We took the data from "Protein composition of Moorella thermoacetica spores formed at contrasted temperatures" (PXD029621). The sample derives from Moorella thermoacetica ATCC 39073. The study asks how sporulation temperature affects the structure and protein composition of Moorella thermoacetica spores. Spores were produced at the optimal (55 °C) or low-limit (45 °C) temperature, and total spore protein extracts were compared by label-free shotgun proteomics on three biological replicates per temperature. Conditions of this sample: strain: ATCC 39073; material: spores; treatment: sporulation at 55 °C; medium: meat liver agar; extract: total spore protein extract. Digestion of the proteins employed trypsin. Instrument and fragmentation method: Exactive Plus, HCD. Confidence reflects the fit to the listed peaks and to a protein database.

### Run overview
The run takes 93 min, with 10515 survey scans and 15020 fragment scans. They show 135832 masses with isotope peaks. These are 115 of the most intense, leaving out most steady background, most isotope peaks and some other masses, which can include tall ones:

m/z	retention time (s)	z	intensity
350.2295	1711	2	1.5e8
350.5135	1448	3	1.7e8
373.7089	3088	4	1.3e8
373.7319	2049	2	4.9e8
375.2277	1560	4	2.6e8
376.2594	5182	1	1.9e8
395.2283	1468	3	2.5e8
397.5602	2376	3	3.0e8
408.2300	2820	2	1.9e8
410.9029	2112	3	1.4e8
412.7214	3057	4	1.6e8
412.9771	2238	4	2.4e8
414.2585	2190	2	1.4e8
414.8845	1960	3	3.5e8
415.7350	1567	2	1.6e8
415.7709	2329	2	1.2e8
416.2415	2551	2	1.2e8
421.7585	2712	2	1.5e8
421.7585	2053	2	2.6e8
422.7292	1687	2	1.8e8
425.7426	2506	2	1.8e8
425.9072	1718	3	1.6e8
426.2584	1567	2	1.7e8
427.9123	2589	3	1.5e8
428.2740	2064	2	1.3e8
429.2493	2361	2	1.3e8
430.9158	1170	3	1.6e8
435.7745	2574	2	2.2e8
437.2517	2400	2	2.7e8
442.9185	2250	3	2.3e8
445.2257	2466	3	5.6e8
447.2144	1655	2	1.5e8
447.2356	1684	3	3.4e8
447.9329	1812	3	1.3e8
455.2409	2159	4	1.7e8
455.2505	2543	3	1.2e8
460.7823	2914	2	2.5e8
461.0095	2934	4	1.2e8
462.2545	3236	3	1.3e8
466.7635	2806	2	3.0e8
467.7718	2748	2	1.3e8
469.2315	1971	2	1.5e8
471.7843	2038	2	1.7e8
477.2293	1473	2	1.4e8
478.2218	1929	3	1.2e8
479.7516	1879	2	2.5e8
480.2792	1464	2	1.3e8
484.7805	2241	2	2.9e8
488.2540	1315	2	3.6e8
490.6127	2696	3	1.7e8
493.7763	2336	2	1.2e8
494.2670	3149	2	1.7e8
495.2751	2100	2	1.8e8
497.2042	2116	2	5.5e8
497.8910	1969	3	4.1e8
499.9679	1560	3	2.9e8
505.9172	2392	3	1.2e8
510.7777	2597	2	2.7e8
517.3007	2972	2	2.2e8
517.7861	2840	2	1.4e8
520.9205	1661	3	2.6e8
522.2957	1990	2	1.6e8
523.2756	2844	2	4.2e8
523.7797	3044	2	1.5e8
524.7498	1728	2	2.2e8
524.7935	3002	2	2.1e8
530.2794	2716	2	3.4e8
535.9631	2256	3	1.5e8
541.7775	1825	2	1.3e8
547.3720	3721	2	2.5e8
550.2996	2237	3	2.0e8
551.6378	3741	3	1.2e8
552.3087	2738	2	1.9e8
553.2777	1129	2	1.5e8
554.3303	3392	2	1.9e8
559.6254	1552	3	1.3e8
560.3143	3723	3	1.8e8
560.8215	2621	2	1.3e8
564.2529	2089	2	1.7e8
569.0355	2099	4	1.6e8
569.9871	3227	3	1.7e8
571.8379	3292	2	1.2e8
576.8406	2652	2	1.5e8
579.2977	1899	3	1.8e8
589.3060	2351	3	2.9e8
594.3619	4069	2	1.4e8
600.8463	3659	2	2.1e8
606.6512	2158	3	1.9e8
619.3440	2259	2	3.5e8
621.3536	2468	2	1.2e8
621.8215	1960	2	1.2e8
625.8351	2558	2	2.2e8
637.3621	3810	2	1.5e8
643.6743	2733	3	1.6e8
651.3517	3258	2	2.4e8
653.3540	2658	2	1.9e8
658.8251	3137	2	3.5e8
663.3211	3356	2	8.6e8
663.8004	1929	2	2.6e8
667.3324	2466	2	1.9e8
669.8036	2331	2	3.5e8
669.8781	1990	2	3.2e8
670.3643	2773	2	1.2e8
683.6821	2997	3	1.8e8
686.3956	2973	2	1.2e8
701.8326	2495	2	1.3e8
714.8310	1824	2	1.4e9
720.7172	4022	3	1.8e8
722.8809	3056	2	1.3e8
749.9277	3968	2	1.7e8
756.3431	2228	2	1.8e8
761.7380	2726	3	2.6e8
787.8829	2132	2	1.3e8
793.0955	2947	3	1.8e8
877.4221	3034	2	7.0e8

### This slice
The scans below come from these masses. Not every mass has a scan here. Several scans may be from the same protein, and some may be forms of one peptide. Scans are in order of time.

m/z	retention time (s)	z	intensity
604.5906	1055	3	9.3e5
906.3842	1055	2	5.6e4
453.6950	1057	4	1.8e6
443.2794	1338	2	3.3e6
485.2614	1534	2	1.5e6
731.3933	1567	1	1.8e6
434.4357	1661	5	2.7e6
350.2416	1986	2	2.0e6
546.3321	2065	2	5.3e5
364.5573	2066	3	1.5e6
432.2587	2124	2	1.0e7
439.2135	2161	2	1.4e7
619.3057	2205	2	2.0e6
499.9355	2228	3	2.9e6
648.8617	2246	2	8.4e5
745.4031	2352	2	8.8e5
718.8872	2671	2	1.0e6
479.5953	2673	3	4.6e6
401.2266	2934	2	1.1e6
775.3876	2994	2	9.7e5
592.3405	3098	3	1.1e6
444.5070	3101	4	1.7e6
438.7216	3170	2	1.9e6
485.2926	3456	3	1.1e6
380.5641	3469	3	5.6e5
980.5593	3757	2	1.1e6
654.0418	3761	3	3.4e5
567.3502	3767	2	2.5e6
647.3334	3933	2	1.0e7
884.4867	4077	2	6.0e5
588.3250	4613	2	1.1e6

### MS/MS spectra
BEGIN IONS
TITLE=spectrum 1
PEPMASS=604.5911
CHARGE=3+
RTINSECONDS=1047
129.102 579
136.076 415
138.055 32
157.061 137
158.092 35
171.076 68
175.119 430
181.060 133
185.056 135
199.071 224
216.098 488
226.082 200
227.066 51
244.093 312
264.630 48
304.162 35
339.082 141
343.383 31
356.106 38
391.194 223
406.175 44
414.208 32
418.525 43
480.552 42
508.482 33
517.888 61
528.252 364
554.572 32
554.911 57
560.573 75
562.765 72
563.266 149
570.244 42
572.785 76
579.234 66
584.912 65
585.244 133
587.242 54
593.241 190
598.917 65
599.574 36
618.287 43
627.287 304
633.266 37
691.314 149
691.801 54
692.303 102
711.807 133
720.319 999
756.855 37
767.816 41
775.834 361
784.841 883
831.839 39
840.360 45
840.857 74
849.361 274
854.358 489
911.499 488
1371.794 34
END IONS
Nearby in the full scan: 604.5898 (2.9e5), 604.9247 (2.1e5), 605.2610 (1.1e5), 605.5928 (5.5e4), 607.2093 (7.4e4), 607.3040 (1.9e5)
Likeliest peptide: NEEGEERNYYHSER
Reliability: high
Labelled peaks: y1 at 175.119; y2 at 304.162; y3 at 391.194; y4 at 528.252; y4^2 at 264.630; y5 at 691.314; y8^2 at 562.765; y9^2 at 627.287; y11^2 at 720.319; y11^3 at 480.552; y12^2 at 784.841; y13^2 at 849.361; b2 at 244.093; y1-NH3 at 158.092; y9-H2O^2 at 618.287; y11-NH3^2 at 711.807; y12-H2O^2 at 775.834; y13-H2O^2 at 840.360; b2-H2O at 226.082; b2-NH3 at 227.066; b3-NH3 at 356.106; a2 at 216.098; precursor-NH3^3 at 598.917; immonium Y at 136.076; y13-H2O^2 isotope at 840.857

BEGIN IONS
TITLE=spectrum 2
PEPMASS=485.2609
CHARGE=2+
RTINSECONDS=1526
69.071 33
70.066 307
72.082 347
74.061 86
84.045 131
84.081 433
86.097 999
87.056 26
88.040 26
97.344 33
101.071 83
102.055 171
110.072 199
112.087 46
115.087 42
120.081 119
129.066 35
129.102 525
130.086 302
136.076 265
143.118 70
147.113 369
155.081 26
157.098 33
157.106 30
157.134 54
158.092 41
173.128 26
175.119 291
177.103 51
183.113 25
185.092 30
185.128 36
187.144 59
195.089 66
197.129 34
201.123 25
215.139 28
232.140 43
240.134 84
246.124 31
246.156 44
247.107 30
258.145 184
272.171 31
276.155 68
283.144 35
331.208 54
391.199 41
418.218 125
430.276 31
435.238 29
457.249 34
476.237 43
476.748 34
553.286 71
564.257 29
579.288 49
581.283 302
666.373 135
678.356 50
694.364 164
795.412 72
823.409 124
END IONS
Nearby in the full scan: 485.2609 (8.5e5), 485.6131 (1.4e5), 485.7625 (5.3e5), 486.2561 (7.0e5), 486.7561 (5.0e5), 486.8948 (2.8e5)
Likeliest peptide: RFNYIEK
Reliability: low
Labelled peaks: y1 at 147.113; y2 at 276.155; b3 at 418.218; b4 at 581.283; b5 at 694.364; b6 at 823.409; y1-H2O at 129.102; y1-NH3 at 130.086; y2-H2O at 258.145; b4-NH3 at 564.257; a4 at 553.286; a5 at 666.373; a6 at 795.412; precursor-NH3^2 at 476.748; int(NYI) at 391.199; immonium E-H2O at 84.045; immonium K-NH3 at 84.081; immonium L/I at 86.097; immonium N at 87.056; immonium E at 102.055; immonium R-NH3 at 112.087; immonium F at 120.081; immonium Y at 136.076

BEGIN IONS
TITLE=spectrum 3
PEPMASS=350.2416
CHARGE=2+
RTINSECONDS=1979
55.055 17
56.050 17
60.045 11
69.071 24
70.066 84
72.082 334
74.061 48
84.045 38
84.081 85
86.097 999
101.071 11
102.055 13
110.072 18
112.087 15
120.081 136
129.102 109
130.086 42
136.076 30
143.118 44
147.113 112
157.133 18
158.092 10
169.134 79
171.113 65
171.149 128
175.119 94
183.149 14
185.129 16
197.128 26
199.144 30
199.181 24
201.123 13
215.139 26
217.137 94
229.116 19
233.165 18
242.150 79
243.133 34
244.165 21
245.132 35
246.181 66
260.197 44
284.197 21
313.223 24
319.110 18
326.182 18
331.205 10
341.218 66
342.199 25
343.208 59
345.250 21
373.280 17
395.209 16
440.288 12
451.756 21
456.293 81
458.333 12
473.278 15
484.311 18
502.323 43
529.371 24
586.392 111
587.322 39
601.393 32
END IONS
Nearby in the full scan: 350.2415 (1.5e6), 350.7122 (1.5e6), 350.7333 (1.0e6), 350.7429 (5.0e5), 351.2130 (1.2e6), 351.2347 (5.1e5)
Likeliest peptide: LGALVVK
Reliability: high
Labelled peaks: y1 at 147.113; y2 at 246.181; y3 at 345.250; y4 at 458.333; y5 at 529.371; y6 at 586.392; b2 at 171.113; b3 at 242.150; y1-H2O at 129.102; y1-NH3 at 130.086; a2 at 143.118; int(AL-CO) at 157.133; int(VV-CO) at 171.149; int(AL) at 185.129; int(VV) at 199.144; int(ALV) at 284.197; int(GALV) at 341.218; immonium V at 72.082; immonium K-NH3 at 84.081; immonium L/I at 86.097

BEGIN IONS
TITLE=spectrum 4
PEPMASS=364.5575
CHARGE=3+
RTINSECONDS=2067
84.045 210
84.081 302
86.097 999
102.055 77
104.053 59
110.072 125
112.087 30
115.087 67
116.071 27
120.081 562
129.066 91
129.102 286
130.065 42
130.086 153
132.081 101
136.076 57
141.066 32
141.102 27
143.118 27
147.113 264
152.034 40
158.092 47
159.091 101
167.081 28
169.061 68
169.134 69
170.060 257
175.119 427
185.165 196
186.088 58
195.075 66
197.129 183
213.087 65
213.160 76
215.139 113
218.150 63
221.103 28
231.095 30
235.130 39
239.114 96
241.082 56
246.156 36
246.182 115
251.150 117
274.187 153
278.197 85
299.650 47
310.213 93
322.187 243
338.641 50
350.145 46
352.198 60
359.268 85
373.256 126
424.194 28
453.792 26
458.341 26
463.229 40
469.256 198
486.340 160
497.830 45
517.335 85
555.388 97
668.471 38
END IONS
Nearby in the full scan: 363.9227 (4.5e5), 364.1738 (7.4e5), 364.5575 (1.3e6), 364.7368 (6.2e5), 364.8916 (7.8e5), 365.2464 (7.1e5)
Likeliest peptide: GQTHLPVIVK
Reliability: high
Labelled peaks: y1 at 147.113; y2 at 246.182; y3 at 359.268; y5 at 555.388; y5^2 at 278.197; y6 at 668.471; y8^2 at 453.792; b2 at 186.088; b4 at 424.194; y1-H2O at 129.102; y1-NH3 at 130.086; b2-NH3 at 169.061; a2 at 158.092; int(LPV) at 310.213; int(THL) at 352.198; immonium Q-NH3 at 84.045; immonium K-NH3 at 84.081; immonium L/I at 86.097; immonium H at 110.072

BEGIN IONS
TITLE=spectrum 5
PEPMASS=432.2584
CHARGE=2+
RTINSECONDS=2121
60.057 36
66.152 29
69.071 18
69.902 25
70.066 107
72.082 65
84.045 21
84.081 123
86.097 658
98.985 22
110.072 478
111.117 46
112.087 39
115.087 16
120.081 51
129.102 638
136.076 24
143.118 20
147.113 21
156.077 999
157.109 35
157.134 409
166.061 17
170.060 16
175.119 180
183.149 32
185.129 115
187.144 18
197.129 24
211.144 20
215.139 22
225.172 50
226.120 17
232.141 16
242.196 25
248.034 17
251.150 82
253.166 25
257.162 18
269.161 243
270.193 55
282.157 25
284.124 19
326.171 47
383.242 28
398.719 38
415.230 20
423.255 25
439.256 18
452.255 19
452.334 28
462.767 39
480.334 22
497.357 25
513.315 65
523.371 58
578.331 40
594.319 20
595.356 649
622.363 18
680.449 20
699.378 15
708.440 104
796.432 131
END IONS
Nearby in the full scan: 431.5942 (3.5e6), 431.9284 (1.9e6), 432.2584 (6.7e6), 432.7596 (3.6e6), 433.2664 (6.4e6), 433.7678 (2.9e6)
Likeliest peptide: RIPIDLH
Reliability: fairly high
Labelled peaks: y1 at 156.077; y2 at 269.161; y5 at 594.319; b2 at 270.193; b4 at 480.334; b5 at 595.356; b6 at 708.440; y2-H2O at 251.150; b2-NH3 at 253.166; b5-NH3 at 578.331; a2 at 242.196; a4 at 452.334; a6 at 680.449; precursor-H2O^2 at 423.255; int(IP-CO) at 183.149; int(IP) at 211.144; int(PID) at 326.171; int(IPID) at 439.256; immonium P at 70.066; immonium L/I at 86.097; immonium H at 110.072; immonium R-NH3 at 112.087

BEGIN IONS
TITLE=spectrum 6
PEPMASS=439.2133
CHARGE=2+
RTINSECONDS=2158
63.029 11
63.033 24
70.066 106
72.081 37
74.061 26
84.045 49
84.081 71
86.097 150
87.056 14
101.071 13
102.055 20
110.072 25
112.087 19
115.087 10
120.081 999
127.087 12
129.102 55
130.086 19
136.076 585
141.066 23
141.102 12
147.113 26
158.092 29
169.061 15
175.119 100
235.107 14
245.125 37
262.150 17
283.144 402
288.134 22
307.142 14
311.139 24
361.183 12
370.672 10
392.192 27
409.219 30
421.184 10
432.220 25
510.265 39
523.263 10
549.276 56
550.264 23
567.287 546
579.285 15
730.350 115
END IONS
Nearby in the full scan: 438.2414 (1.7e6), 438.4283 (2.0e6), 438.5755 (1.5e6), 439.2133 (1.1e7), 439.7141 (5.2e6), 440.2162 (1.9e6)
Likeliest peptide: FYGTFSR
Reliability: high
Labelled peaks: y1 at 175.119; y2 at 262.150; y3 at 409.219; y4 at 510.265; y5 at 567.287; y6 at 730.350; b2 at 311.139; y1-NH3 at 158.092; y2-NH3 at 245.125; y3-NH3 at 392.192; y5-H2O at 549.276; y5-NH3 at 550.264; a2 at 283.144; int(FS) at 235.107; immonium T at 74.061; immonium R-NH3 at 112.087; immonium F at 120.081; immonium Y at 136.076

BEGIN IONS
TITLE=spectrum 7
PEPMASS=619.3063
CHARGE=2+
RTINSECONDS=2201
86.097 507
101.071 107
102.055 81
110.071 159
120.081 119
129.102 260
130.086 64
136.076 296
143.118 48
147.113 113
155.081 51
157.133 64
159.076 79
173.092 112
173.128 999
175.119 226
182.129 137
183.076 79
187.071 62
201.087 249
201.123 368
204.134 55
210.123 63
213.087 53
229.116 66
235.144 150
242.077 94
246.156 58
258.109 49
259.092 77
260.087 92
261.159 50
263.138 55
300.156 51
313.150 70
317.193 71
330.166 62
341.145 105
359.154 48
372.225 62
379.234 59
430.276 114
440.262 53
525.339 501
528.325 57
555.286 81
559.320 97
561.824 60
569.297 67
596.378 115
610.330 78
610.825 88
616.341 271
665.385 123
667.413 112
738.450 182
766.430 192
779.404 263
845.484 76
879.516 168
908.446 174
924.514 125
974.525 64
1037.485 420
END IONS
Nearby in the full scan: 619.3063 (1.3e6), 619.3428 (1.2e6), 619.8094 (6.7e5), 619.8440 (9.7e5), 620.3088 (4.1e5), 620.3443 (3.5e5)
Likeliest peptide: TVEEYGELAAR
Reliability: high
Labelled peaks: y1 at 175.119; y2 at 246.156; y3 at 317.193; y4 at 430.276; y5 at 559.320; y6 at 616.341; y7 at 779.404; y8 at 908.446; y9 at 1037.485; b2 at 201.123; b3 at 330.166; a2 at 173.128; int(GE-CO) at 159.076; int(GE) at 187.071; int(VE) at 229.116; int(EE) at 259.092; int(GEL) at 300.156; immonium L/I at 86.097; immonium E at 102.055; immonium Y at 136.076
Likely also present: EALDAAAAPPIAK, charge 2, m/z 619.34; its peaks: y1 at 147.113; b2 at 201.087; y5 at 525.339; y6 at 596.378; y7 at 667.413; y8 at 738.450; y10 at 924.514

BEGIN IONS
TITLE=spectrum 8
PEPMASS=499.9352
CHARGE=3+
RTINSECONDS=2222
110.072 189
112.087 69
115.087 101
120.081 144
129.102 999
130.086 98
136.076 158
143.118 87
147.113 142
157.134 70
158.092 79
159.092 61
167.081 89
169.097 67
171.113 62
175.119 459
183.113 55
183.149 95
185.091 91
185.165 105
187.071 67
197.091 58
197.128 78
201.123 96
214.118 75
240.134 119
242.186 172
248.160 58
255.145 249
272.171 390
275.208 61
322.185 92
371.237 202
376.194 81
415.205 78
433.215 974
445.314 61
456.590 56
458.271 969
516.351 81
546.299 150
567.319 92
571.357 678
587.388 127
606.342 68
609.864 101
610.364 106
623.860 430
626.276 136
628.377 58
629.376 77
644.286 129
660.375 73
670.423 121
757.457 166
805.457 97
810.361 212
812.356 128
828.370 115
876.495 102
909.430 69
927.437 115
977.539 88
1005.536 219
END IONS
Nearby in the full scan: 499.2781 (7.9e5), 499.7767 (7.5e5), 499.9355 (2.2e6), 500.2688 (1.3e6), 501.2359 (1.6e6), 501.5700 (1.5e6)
Likeliest peptide: EKGEEAPSVLSVPR
Reliability: high
Labelled peaks: y1 at 175.119; y2 at 272.171; y3 at 371.237; y4 at 458.271; y5 at 571.357; y6 at 670.423; y7 at 757.457; b6 at 644.286; b8 at 828.370; b9 at 927.437; y1-NH3 at 158.092; y2-NH3 at 255.145; b2-H2O at 240.134; b6-H2O at 626.276; b8-H2O at 810.361; b9-H2O at 909.430; immonium R-NH3 at 112.087

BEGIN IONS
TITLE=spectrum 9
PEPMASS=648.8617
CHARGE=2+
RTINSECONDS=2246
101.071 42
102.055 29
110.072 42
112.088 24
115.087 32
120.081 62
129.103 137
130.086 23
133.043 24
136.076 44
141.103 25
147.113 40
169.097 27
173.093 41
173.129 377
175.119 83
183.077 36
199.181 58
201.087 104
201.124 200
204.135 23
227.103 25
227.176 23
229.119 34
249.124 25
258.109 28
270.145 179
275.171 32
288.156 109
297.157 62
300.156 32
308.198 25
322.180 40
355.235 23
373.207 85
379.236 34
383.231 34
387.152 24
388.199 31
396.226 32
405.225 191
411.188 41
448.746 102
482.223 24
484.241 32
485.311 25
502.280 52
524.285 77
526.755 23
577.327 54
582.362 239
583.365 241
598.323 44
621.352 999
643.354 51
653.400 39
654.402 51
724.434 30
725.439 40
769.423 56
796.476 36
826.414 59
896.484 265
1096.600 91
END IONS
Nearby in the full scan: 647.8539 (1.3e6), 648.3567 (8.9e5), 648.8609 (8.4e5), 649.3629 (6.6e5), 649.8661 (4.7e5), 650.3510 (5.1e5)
Likeliest peptide: TVSLPAQVQPEK
Reliability: fairly high
Labelled peaks: y1 at 147.113; y3 at 373.207; y8 at 896.484; y8^2 at 448.746; y10 at 1096.600; b2 at 201.124; b3 at 288.156; y1-H2O at 129.103; y1-NH3 at 130.086; y4-NH3 at 484.241; b3-H2O at 270.145; b4-H2O at 383.231; a2 at 173.129; int(PAQ) at 297.157; int(PAQV) at 396.226; int(PAQVQ) at 524.285; immonium Q at 101.071; immonium E at 102.055

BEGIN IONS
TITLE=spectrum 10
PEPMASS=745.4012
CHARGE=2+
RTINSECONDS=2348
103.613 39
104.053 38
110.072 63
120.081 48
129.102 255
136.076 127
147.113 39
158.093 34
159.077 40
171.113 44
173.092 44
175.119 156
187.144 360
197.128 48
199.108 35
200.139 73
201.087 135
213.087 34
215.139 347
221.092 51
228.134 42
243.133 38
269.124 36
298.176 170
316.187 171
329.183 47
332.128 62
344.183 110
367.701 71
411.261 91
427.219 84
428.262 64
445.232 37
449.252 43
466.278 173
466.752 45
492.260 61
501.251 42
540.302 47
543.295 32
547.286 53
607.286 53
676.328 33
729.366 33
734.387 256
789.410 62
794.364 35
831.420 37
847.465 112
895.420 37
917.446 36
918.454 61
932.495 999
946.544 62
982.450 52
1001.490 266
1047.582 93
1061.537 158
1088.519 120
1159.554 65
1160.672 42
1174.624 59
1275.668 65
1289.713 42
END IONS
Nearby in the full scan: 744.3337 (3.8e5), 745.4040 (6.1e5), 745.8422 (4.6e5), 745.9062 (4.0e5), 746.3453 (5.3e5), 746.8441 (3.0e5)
Likeliest peptide: TITLEPTPGNPPPR
Reliability: high
Labelled peaks: y1 at 175.119; y4 at 466.278; y7 at 734.387; y7^2 at 367.701; y9 at 932.495; y9^2 at 466.752; y10 at 1061.537; y11 at 1174.624; y12 at 1275.668; b2 at 215.139; b3 at 316.187; y1-NH3 at 158.093; y4-NH3 at 449.252; b2-H2O at 197.128; b3-H2O at 298.176; b4-H2O at 411.261; b5-H2O at 540.302; a2 at 187.144; int(PT-CO) at 171.113; int(PT) at 199.108; int(LE) at 243.133; int(PGN) at 269.124; int(TLE) at 344.183

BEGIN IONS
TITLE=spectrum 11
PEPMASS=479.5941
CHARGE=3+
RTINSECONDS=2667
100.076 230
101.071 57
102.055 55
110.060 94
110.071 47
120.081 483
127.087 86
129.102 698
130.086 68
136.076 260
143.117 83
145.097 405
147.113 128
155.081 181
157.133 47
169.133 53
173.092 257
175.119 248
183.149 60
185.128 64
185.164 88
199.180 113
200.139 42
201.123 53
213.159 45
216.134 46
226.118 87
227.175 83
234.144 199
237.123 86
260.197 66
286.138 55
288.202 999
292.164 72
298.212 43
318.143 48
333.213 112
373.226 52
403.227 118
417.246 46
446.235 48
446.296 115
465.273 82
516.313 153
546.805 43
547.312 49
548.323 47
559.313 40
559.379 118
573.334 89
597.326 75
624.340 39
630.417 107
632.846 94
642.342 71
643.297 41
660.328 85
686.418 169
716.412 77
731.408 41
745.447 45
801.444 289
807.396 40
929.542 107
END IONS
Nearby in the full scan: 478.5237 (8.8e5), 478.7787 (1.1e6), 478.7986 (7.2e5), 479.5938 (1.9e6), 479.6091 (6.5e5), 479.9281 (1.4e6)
Likeliest peptide: ATATYKDGILDIR
Reliability: high
Labelled peaks: y1 at 175.119; y2 at 288.202; y3 at 403.227; y4 at 516.313; y6 at 686.418; y7 at 801.444; y8 at 929.542; y8^2 at 465.273; y9^2 at 546.805; y10^2 at 597.326; y11^2 at 632.846; b2 at 173.092; y11-NH3^2 at 624.340; b2-H2O at 155.081; b3-H2O at 226.118; a2 at 145.097; a3 at 216.134; int(IL-CO) at 199.180; int(IL) at 227.175; int(DGI) at 286.138; int(YK) at 292.164; immonium Y at 136.076; y9^2 isotope at 547.312

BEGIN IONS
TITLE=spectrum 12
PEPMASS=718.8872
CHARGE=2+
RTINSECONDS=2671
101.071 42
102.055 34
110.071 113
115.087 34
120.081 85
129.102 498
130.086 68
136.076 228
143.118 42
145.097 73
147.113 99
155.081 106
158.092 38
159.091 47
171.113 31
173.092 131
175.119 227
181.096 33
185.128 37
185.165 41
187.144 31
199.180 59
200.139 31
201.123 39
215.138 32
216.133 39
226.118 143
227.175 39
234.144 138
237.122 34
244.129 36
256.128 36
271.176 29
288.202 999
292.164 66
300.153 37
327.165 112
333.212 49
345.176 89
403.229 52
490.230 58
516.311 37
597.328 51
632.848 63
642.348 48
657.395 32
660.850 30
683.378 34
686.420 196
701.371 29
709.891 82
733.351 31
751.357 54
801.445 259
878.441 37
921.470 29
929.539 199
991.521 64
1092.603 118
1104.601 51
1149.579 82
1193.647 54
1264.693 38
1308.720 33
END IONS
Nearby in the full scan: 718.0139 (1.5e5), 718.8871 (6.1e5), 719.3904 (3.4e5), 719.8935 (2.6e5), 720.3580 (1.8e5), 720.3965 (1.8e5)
The same neutral mass as scan 11, at another charge and at about the same time. Shared peaks include that scan's y2, y3, y4, y6, y7, y8, y10^2 and y11^2.
Likeliest peptide: ATATYKDGILDIR
Reliability: fairly high
Labelled peaks: y1 at 175.119; y2 at 288.202; y3 at 403.229; y4 at 516.311; y6 at 686.420; y7 at 801.445; y8 at 929.539; y9 at 1092.603; y10 at 1193.647; y10^2 at 597.328; y11 at 1264.693; y11^2 at 632.848; b2 at 173.092; b3 at 244.129; b4 at 345.176; b7 at 751.357; b9 at 921.470; b11 at 1149.579; y1-NH3 at 158.092; y2-NH3 at 271.176; b2-H2O at 155.081; b3-H2O at 226.118; b4-H2O at 327.165; b5-H2O at 490.230; b7-H2O at 733.351; a2 at 145.097; a3 at 216.133; precursor-H2O^2 at 709.891; int(GI-CO) at 143.118; int(GI) at 171.113; int(IL-CO) at 199.180; int(IL) at 227.175; int(YK) at 292.164; immonium Y at 136.076

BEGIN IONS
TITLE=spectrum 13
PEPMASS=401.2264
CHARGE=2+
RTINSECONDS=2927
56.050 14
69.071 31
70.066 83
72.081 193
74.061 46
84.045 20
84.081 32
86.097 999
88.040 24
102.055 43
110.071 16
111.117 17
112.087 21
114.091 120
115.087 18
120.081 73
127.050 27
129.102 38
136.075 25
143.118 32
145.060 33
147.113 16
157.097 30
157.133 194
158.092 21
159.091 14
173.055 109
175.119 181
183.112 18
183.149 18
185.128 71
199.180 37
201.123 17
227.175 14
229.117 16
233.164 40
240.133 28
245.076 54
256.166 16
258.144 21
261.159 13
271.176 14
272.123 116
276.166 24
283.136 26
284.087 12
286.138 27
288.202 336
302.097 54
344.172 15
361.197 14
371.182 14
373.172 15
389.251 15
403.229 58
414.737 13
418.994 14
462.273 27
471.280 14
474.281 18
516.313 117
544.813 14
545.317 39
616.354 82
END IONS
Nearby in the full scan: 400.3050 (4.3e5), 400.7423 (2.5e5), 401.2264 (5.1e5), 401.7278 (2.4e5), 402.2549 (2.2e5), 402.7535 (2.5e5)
Against scan 12, this peptide measures about 635.32 Da lighter. Shared peaks include that scan's y1, y2, y3 and y4.
Likeliest peptide: DGILDIR
Reliability: high
Labelled peaks: y1 at 175.119; y2 at 288.202; y3 at 403.229; y4 at 516.313; b2 at 173.055; b3 at 286.138; y1-NH3 at 158.092; y2-NH3 at 271.176; a1 at 88.040; a2 at 145.060; a3 at 258.144; int(IL-CO) at 199.180; int(LD-CO) at 201.123; int(IL) at 227.175; int(LD) at 229.117; immonium L/I at 86.097; immonium R-NH3 at 112.087
Likely also present: ALAAIWR, charge 2, m/z 400.74; its peaks: b2 at 185.128; b3 at 256.166; y2 at 361.197; y3 at 474.281; y4 at 545.317; y5 at 616.354

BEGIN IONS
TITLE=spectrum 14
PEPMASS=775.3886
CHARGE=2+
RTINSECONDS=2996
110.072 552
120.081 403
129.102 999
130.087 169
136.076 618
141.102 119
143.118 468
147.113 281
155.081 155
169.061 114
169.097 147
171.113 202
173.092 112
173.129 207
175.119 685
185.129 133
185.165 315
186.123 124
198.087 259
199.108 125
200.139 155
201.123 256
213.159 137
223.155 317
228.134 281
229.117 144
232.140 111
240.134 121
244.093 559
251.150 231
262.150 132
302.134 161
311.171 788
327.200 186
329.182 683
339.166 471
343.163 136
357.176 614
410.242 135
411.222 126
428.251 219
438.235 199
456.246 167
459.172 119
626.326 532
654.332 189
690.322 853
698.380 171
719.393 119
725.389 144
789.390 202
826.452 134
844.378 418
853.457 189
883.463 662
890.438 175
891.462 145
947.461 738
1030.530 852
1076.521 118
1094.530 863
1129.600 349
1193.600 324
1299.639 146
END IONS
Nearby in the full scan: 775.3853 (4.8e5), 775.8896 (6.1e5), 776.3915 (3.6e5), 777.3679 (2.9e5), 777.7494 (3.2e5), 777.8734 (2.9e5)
Likeliest peptide: EGGIVFGTVPEM[+15.9949]AAR
Reliability: high
Labelled peaks: y1 at 175.119; y6 at 690.322; y7 at 789.390; y8 at 890.438; y9 at 947.461; y10 at 1094.530; y11 at 1193.600; b3 at 244.093; b4 at 357.176; b5 at 456.246; y6-CH4SO at 626.326; y7-CH4SO at 725.389; y9-CH4SO at 883.463; y10-CH4SO at 1030.530; y10-H2O at 1076.521; y11-CH4SO at 1129.600; b2-H2O at 169.061; b4-H2O at 339.166; b5-H2O at 438.235; a4 at 329.182; a5 at 428.251; int(GGI) at 228.134; int(GGIV) at 327.200; immonium F at 120.081

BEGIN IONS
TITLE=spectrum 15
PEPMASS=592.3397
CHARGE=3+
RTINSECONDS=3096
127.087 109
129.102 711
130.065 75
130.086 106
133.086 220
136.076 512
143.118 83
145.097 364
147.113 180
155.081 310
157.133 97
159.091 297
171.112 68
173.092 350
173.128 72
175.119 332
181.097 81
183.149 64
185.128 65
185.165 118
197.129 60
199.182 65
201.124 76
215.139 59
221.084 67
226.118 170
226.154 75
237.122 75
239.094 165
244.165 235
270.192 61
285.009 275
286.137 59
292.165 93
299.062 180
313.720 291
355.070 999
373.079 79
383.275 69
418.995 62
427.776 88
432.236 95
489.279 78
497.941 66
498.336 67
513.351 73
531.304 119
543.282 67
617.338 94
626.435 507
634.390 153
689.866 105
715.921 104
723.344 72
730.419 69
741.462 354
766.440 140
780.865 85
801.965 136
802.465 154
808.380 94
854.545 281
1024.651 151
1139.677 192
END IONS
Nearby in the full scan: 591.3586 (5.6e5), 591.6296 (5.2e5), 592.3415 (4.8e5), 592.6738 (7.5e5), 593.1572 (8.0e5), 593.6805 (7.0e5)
Compared with scan 11, the neutral mass is about 338.24 Da heavier. Shared peaks include scan 11's b2. Moved by the same mass: that scan's y1 to 513.351 (y4 here), y2 to 626.435 (y5 here), y3 to 741.462 (y6 here), y4 to 854.545 (y7 here), y6 to 1024.651 (y9 here).
Likeliest peptide: ATATYKDGILDIRIPK
Reliability: high
Labelled peaks: y1 at 147.113; y2 at 244.165; y4 at 513.351; y5 at 626.435; y5^2 at 313.720; y6 at 741.462; y7 at 854.545; y7^2 at 427.776; y9 at 1024.651; y10 at 1139.677; y11^2 at 634.390; y12^2 at 715.921; y14^2 at 801.965; b2 at 173.092; b8 at 808.380; y1-H2O at 129.102; y1-NH3 at 130.086; y2-H2O at 226.154; b2-H2O at 155.081; b3-H2O at 226.118; a2 at 145.097; int(GI-CO) at 143.118; int(GI) at 171.112; int(IR) at 270.192; int(DGI) at 286.137; int(YK) at 292.165; int(IRI) at 383.275; immonium Y at 136.076; y14^2 isotope at 802.465

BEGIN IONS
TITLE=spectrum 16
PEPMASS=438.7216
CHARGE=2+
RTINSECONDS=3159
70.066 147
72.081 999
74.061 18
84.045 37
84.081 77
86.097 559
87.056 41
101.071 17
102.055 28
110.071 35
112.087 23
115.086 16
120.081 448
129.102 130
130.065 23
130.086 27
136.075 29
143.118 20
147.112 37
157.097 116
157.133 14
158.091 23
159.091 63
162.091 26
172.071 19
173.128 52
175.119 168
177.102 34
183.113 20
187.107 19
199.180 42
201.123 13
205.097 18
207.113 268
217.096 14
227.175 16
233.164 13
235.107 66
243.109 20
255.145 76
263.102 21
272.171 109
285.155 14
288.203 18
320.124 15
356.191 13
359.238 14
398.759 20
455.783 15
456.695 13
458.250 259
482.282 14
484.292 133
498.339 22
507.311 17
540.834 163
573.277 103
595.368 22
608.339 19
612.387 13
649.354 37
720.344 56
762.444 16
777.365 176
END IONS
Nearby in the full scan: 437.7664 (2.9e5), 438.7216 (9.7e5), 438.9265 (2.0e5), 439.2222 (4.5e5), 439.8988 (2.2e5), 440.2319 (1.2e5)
Likeliest peptide: VGFDWPR
Reliability: high
Labelled peaks: y1 at 175.119; y2 at 272.171; y3 at 458.250; y4 at 573.277; y5 at 720.344; y6 at 777.365; b2 at 157.097; y1-NH3 at 158.091; y2-NH3 at 255.145; a2 at 129.102; int(GF-CO) at 177.102; int(GF) at 205.097; int(FD-CO) at 235.107; int(FD) at 263.102; int(GFD) at 320.124; immonium P at 70.066; immonium V at 72.081; immonium R-NH3 at 112.087; immonium F at 120.081; immonium W at 159.091

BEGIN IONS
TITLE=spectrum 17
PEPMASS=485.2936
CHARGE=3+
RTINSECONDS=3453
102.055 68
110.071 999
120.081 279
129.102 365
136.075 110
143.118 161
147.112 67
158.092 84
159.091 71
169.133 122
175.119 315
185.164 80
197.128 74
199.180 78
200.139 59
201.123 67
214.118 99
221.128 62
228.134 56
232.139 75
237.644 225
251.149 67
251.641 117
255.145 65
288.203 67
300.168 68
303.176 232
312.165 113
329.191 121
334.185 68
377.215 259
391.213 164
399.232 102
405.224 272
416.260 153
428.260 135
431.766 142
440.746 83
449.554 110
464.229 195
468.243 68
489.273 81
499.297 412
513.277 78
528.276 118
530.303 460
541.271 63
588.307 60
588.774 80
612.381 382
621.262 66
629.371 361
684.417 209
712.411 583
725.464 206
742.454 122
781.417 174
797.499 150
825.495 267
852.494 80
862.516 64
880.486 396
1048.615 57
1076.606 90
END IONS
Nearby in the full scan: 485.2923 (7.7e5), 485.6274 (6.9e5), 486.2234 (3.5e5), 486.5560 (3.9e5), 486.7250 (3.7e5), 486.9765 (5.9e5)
Likeliest peptide: RFTPPLIVNIAGR
Reliability: high
Labelled peaks: y1 at 175.119; y2 at 232.139; y3 at 303.176; y4 at 416.260; y5 at 530.303; y6 at 629.371; y7 at 742.454; b3 at 405.224; b4^2 at 251.641; b5^2 at 300.168; b6 at 712.411; b7 at 825.495; y1-NH3 at 158.092; y4-NH3 at 399.232; y5-NH3 at 513.277; a6 at 684.417; a7 at 797.499; immonium F at 120.081

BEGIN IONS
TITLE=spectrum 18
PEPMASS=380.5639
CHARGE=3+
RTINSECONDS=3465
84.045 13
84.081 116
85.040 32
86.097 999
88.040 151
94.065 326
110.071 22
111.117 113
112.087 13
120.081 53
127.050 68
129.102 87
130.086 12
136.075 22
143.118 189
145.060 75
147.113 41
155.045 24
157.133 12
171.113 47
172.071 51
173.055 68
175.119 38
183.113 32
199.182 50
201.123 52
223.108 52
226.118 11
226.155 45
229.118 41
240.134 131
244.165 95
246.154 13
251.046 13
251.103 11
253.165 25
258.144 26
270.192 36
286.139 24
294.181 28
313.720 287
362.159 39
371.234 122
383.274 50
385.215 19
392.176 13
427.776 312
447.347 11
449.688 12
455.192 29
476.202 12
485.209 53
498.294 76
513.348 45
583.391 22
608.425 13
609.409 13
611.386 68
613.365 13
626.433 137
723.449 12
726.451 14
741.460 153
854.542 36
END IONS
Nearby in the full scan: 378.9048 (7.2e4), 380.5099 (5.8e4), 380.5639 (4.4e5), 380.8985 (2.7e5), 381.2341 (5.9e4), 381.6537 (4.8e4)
Against scan 13, this peptide measures about 338.23 Da heavier. Shared peaks include that scan's b2 and b3. Shifted by that mass: scan 13's y1 to 513.348 (y4 here), y2 to 626.433 (y5 here), y3 to 741.460 (y6 here), y4 to 854.542 (y7 here).
Likeliest peptide: DGILDIRIPK
Reliability: high
Labelled peaks: y1 at 147.113; y2 at 244.165; y4 at 513.348; y5 at 626.433; y5^2 at 313.720; y6 at 741.460; y6^2 at 371.234; y7 at 854.542; y7^2 at 427.776; b2 at 173.055; b3 at 286.139; y1-H2O at 129.102; y1-NH3 at 130.086; y2-H2O at 226.155; y5-NH3 at 609.409; y6-H2O at 723.449; b2-H2O at 155.045; a1 at 88.040; a2 at 145.060; a3 at 258.144; int(GI-CO) at 143.118; int(GI) at 171.113; int(LD-CO) at 201.123; int(LD) at 229.118; int(IR) at 270.192; int(IRI) at 383.274; int(DIR) at 385.215; immonium K-NH3 at 84.081; immonium L/I at 86.097; immonium R-NH3 at 112.087

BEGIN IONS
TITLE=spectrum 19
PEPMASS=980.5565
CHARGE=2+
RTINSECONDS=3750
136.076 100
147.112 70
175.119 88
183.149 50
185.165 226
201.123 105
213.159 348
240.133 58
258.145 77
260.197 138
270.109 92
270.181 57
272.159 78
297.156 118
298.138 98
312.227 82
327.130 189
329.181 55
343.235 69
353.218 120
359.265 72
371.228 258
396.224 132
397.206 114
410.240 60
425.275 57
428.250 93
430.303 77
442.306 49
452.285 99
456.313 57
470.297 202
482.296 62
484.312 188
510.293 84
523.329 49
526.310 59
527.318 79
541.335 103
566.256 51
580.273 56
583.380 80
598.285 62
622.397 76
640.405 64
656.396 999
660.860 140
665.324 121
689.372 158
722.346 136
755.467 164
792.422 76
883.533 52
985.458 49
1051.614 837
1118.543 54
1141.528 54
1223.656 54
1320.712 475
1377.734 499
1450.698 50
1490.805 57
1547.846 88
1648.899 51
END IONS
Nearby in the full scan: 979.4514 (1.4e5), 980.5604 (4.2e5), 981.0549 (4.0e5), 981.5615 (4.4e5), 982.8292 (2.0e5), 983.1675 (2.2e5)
Likeliest peptide: VIVTGLGPGDPAQVPEAVLK
Reliability: high
Labelled peaks: y1 at 147.112; y2 at 260.197; y3 at 359.265; y4 at 430.303; y6 at 656.396; y7 at 755.467; y10 at 1051.614; y10^2 at 526.310; y12 at 1223.656; y13 at 1320.712; y13^2 at 660.860; y14 at 1377.734; y14^2 at 689.372; y16 at 1547.846; y17 at 1648.899; b2 at 213.159; b3 at 312.227; b5 at 470.297; b6 at 583.380; b7 at 640.405; y5-H2O at 541.335; b5-H2O at 452.285; b7-H2O at 622.397; a2 at 185.165; int(VT) at 201.123; int(VTG-H2O) at 240.133; int(VTG) at 258.145; int(PGD) at 270.109; int(TGL) at 272.159; int(PAQ) at 297.156; int(PEA) at 298.138; int(GPGD) at 327.130; int(TGLG) at 329.181; int(IVTG) at 371.228; int(PAQV) at 396.224; int(VPEA) at 397.206; int(PEAVL) at 510.293; int(PGDPAQ) at 566.256

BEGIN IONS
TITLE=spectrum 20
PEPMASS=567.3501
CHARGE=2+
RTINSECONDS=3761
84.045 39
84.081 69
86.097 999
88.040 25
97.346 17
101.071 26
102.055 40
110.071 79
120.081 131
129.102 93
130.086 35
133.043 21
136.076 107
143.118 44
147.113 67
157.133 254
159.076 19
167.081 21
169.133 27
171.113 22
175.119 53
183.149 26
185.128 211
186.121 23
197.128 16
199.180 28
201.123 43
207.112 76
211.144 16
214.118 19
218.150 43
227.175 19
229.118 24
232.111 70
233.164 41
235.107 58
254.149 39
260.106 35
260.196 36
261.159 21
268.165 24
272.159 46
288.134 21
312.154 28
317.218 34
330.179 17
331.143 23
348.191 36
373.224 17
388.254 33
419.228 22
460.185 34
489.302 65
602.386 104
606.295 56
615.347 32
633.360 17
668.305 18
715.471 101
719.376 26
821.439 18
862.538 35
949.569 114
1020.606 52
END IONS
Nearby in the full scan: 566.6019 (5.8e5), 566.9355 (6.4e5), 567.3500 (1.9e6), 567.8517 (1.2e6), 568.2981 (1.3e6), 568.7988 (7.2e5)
Likeliest peptide: IASFLLTAVAK
Reliability: high
Labelled peaks: y1 at 147.113; y2 at 218.150; y3 at 317.218; y4 at 388.254; y5 at 489.302; y6 at 602.386; y7 at 715.471; y8 at 862.538; y9 at 949.569; y10 at 1020.606; b2 at 185.128; b3 at 272.159; b4 at 419.228; y1-H2O at 129.102; y1-NH3 at 130.086; y2-NH3 at 201.123; b3-H2O at 254.149; a2 at 157.133; int(AV-CO) at 143.118; int(AS) at 159.076; int(AV) at 171.113; int(LL-CO) at 199.180; int(SF-CO) at 207.112; int(LL) at 227.175; int(FL-CO) at 233.164; int(SF) at 235.107; int(FL) at 261.159; int(SFL-H2O) at 330.179; int(SFL) at 348.191; immonium K-NH3 at 84.081; immonium L/I at 86.097; immonium F at 120.081

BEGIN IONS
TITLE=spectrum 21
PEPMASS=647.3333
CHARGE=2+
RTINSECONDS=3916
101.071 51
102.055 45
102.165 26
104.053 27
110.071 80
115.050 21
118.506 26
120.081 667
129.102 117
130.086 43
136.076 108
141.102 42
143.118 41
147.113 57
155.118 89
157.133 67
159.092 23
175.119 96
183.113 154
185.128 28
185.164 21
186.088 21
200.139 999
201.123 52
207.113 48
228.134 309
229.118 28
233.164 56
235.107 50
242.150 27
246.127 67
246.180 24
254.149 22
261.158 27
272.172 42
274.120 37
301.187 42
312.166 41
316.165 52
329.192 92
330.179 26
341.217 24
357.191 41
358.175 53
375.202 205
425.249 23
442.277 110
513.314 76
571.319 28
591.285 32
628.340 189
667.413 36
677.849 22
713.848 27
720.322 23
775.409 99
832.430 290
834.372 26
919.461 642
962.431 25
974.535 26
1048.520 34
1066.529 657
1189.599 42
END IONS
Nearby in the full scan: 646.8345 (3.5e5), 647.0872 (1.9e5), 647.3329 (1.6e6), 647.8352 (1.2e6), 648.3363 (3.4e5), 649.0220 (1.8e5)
Likeliest peptide: NLFSGFGEIGPR
Reliability: high
Labelled peaks: y1 at 175.119; y2 at 272.172; y3 at 329.192; y4 at 442.277; y5 at 571.319; y6 at 628.340; y7 at 775.409; y8 at 832.430; y9 at 919.461; y10 at 1066.529; b2 at 228.134; b3 at 375.202; y3-NH3 at 312.166; y4-NH3 at 425.249; y10-H2O at 1048.520; b3-H2O at 357.191; b3-NH3 at 358.175; b8-H2O at 834.372; a2 at 200.139; int(FS-CO) at 207.113; int(LF-CO) at 233.164; int(FS) at 235.107; int(LF) at 261.158; immonium E at 102.055; immonium F at 120.081

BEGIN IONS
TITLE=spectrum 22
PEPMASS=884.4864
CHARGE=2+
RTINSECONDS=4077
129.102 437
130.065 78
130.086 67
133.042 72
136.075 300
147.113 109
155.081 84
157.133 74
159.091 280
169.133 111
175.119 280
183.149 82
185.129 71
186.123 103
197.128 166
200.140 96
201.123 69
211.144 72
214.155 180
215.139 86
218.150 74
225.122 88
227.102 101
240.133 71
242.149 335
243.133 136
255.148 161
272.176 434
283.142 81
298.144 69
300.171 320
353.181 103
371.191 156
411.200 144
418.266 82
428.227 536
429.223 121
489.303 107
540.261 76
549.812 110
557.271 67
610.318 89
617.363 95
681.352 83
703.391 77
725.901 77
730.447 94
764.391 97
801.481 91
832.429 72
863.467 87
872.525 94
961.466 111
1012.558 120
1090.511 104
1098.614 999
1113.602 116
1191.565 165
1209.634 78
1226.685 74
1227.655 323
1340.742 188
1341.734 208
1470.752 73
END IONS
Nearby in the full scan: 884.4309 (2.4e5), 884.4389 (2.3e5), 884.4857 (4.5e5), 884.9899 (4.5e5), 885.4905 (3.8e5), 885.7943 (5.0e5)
Likeliest peptide: WLQIEPEAALQATVAK
Reliability: high
Labelled peaks: y1 at 147.113; y2 at 218.150; y4 at 418.266; y5 at 489.303; y6 at 617.363; y7 at 730.447; y8 at 801.481; y9 at 872.525; y11 at 1098.614; y11^2 at 549.812; y12 at 1227.655; y13 at 1340.742; b2 at 300.171; b3 at 428.227; y1-H2O at 129.102; y1-NH3 at 130.086; y2-H2O at 200.140; y2-NH3 at 201.123; y14-H2O^2 at 725.901; b3-NH3 at 411.200; a2 at 272.176; int(AL-CO) at 157.133; int(AL) at 185.129; int(LQ-CO) at 214.155; int(IE-CO) at 215.139; int(IE-H2O) at 225.122; int(EP) at 227.102; int(LQ) at 242.149; int(IE) at 243.133; int(QIE-H2O) at 353.181; int(QIE) at 371.191; int(PEAALQ) at 610.318; immonium W at 159.091; y13 isotope at 1341.734
Likely also present: QALEAEKPLLEAGLTEEEWQTLR, charge 3, m/z 885.46; its peaks: y1 at 175.119; y5 at 703.391; y6 at 832.429; y8 at 1090.511; y9 at 1191.565

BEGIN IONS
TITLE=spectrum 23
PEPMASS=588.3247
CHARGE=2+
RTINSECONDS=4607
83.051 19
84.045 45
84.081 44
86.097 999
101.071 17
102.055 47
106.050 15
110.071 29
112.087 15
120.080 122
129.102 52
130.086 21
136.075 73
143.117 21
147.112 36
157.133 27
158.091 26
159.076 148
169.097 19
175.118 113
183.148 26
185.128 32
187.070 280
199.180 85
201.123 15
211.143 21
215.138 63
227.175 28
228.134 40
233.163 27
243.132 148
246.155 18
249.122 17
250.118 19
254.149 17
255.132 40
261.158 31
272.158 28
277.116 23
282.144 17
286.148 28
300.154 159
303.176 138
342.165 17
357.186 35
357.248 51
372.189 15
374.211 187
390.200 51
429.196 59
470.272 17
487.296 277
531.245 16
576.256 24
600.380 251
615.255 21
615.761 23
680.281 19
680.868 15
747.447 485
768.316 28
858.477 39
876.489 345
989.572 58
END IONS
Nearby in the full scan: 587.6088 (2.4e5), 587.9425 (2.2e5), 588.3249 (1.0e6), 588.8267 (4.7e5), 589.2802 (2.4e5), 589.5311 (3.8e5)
Likeliest peptide: DALEFLLAGAR
Reliability: high
Labelled peaks: y1 at 175.118; y2 at 246.155; y3 at 303.176; y4 at 374.211; y5 at 487.296; y6 at 600.380; y7 at 747.447; y8 at 876.489; y9 at 989.572; b2 at 187.070; b3 at 300.154; b4 at 429.196; y1-NH3 at 158.091; y3-NH3 at 286.148; y4-NH3 at 357.186; y5-NH3 at 470.272; y8-H2O at 858.477; b3-H2O at 282.144; a2 at 159.076; a3 at 272.158; int(AL-CO) at 157.133; int(AL) at 185.128; int(LL-CO) at 199.180; int(LE-CO) at 215.138; int(LL) at 227.175; int(FL-CO) at 233.163; int(LE) at 243.132; int(EF-CO) at 249.122; int(FL) at 261.158; int(EF) at 277.116; int(LEF-H2O) at 372.189; int(LEF) at 390.200; immonium E-H2O at 84.045; immonium L/I at 86.097; immonium E at 102.055; immonium R-NH3 at 112.087; immonium F at 120.080

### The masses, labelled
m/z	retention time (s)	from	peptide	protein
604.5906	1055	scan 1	NEEGEERNYYHSER	Heat shock protein Hsp20 (Q2RFK2)
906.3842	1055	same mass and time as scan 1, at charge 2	NEEGEERNYYHSER	Heat shock protein Hsp20 (Q2RFK2)
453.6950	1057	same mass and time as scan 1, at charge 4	NEEGEERNYYHSER	Heat shock protein Hsp20 (Q2RFK2)
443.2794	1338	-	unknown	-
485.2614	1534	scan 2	RFNYIEK (uncertain)	MazG family protein (Q2RMB6), if the peptide is right
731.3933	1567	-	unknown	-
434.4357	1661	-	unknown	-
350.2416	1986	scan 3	LGALVVK	pyrD
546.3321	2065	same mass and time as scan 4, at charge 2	GQTHLPVIVK	pyrD
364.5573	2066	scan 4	GQTHLPVIVK	pyrD
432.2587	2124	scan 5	RIPIDLH	Heat shock protein Hsp20 (Q2RFK2)
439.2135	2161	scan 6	FYGTFSR	Heat shock protein Hsp20 (Q2RFK2)
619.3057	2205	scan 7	TVEEYGELAAR	pyrD
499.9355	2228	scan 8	EKGEEAPSVLSVPR	MazG family protein (Q2RMB6)
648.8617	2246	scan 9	TVSLPAQVQPEK	Heat shock protein Hsp20 (Q2RFK2)
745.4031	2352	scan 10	TITLEPTPGNPPPR	pyrD
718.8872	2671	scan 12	ATATYKDGILDIR	Heat shock protein Hsp20 (Q2RFK2)
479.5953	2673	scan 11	ATATYKDGILDIR	Heat shock protein Hsp20 (Q2RFK2)
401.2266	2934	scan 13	DGILDIR	Heat shock protein Hsp20 (Q2RFK2)
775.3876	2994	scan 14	EGGIVFGTVPEM[+15.9949]AAR	pyrD
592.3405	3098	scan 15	ATATYKDGILDIRIPK	Heat shock protein Hsp20 (Q2RFK2)
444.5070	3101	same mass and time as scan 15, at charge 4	ATATYKDGILDIRIPK	Heat shock protein Hsp20 (Q2RFK2)
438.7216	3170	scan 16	VGFDWPR	MazG family protein (Q2RMB6)
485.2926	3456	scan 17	RFTPPLIVNIAGR	pyrD
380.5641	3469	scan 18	DGILDIRIPK	Heat shock protein Hsp20 (Q2RFK2)
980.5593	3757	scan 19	VIVTGLGPGDPAQVPEAVLK	MazG family protein (Q2RMB6)
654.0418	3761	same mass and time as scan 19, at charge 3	VIVTGLGPGDPAQVPEAVLK	MazG family protein (Q2RMB6)
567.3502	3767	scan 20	IASFLLTAVAK	MazG family protein (Q2RMB6)
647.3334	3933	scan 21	NLFSGFGEIGPR	Heat shock protein Hsp20 (Q2RFK2)
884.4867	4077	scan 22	WLQIEPEAALQATVAK	MazG family protein (Q2RMB6)
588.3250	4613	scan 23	DALEFLLAGAR	pyrD

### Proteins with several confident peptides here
- Scans 1, 5, 6, 9, 11, 12, 13, 15, 18 and 21: 9 peptides of Heat shock protein Hsp20 (Moth_2505, Q2RFK2). These scans cover residues 22-33, 76-124 and 132-138 of its 138 residues.
- Scans 3, 4, 7, 10, 14, 17 and 23: 7 peptides of Dihydroorotate dehydrogenase (pyrD, Q2RGM0). These scans cover residues 88-108, 140-163, 184-198, 205-214 and 299-309 of its 352 residues.
- Scans 8, 16, 19, 20 and 22: 5 peptides of MazG family protein (Moth_0084, Q2RMB6). These scans cover residues 5-24, 72-82, 354-367, 385-391 and 435-450 of its 490 residues. Scan 2 may belong here too.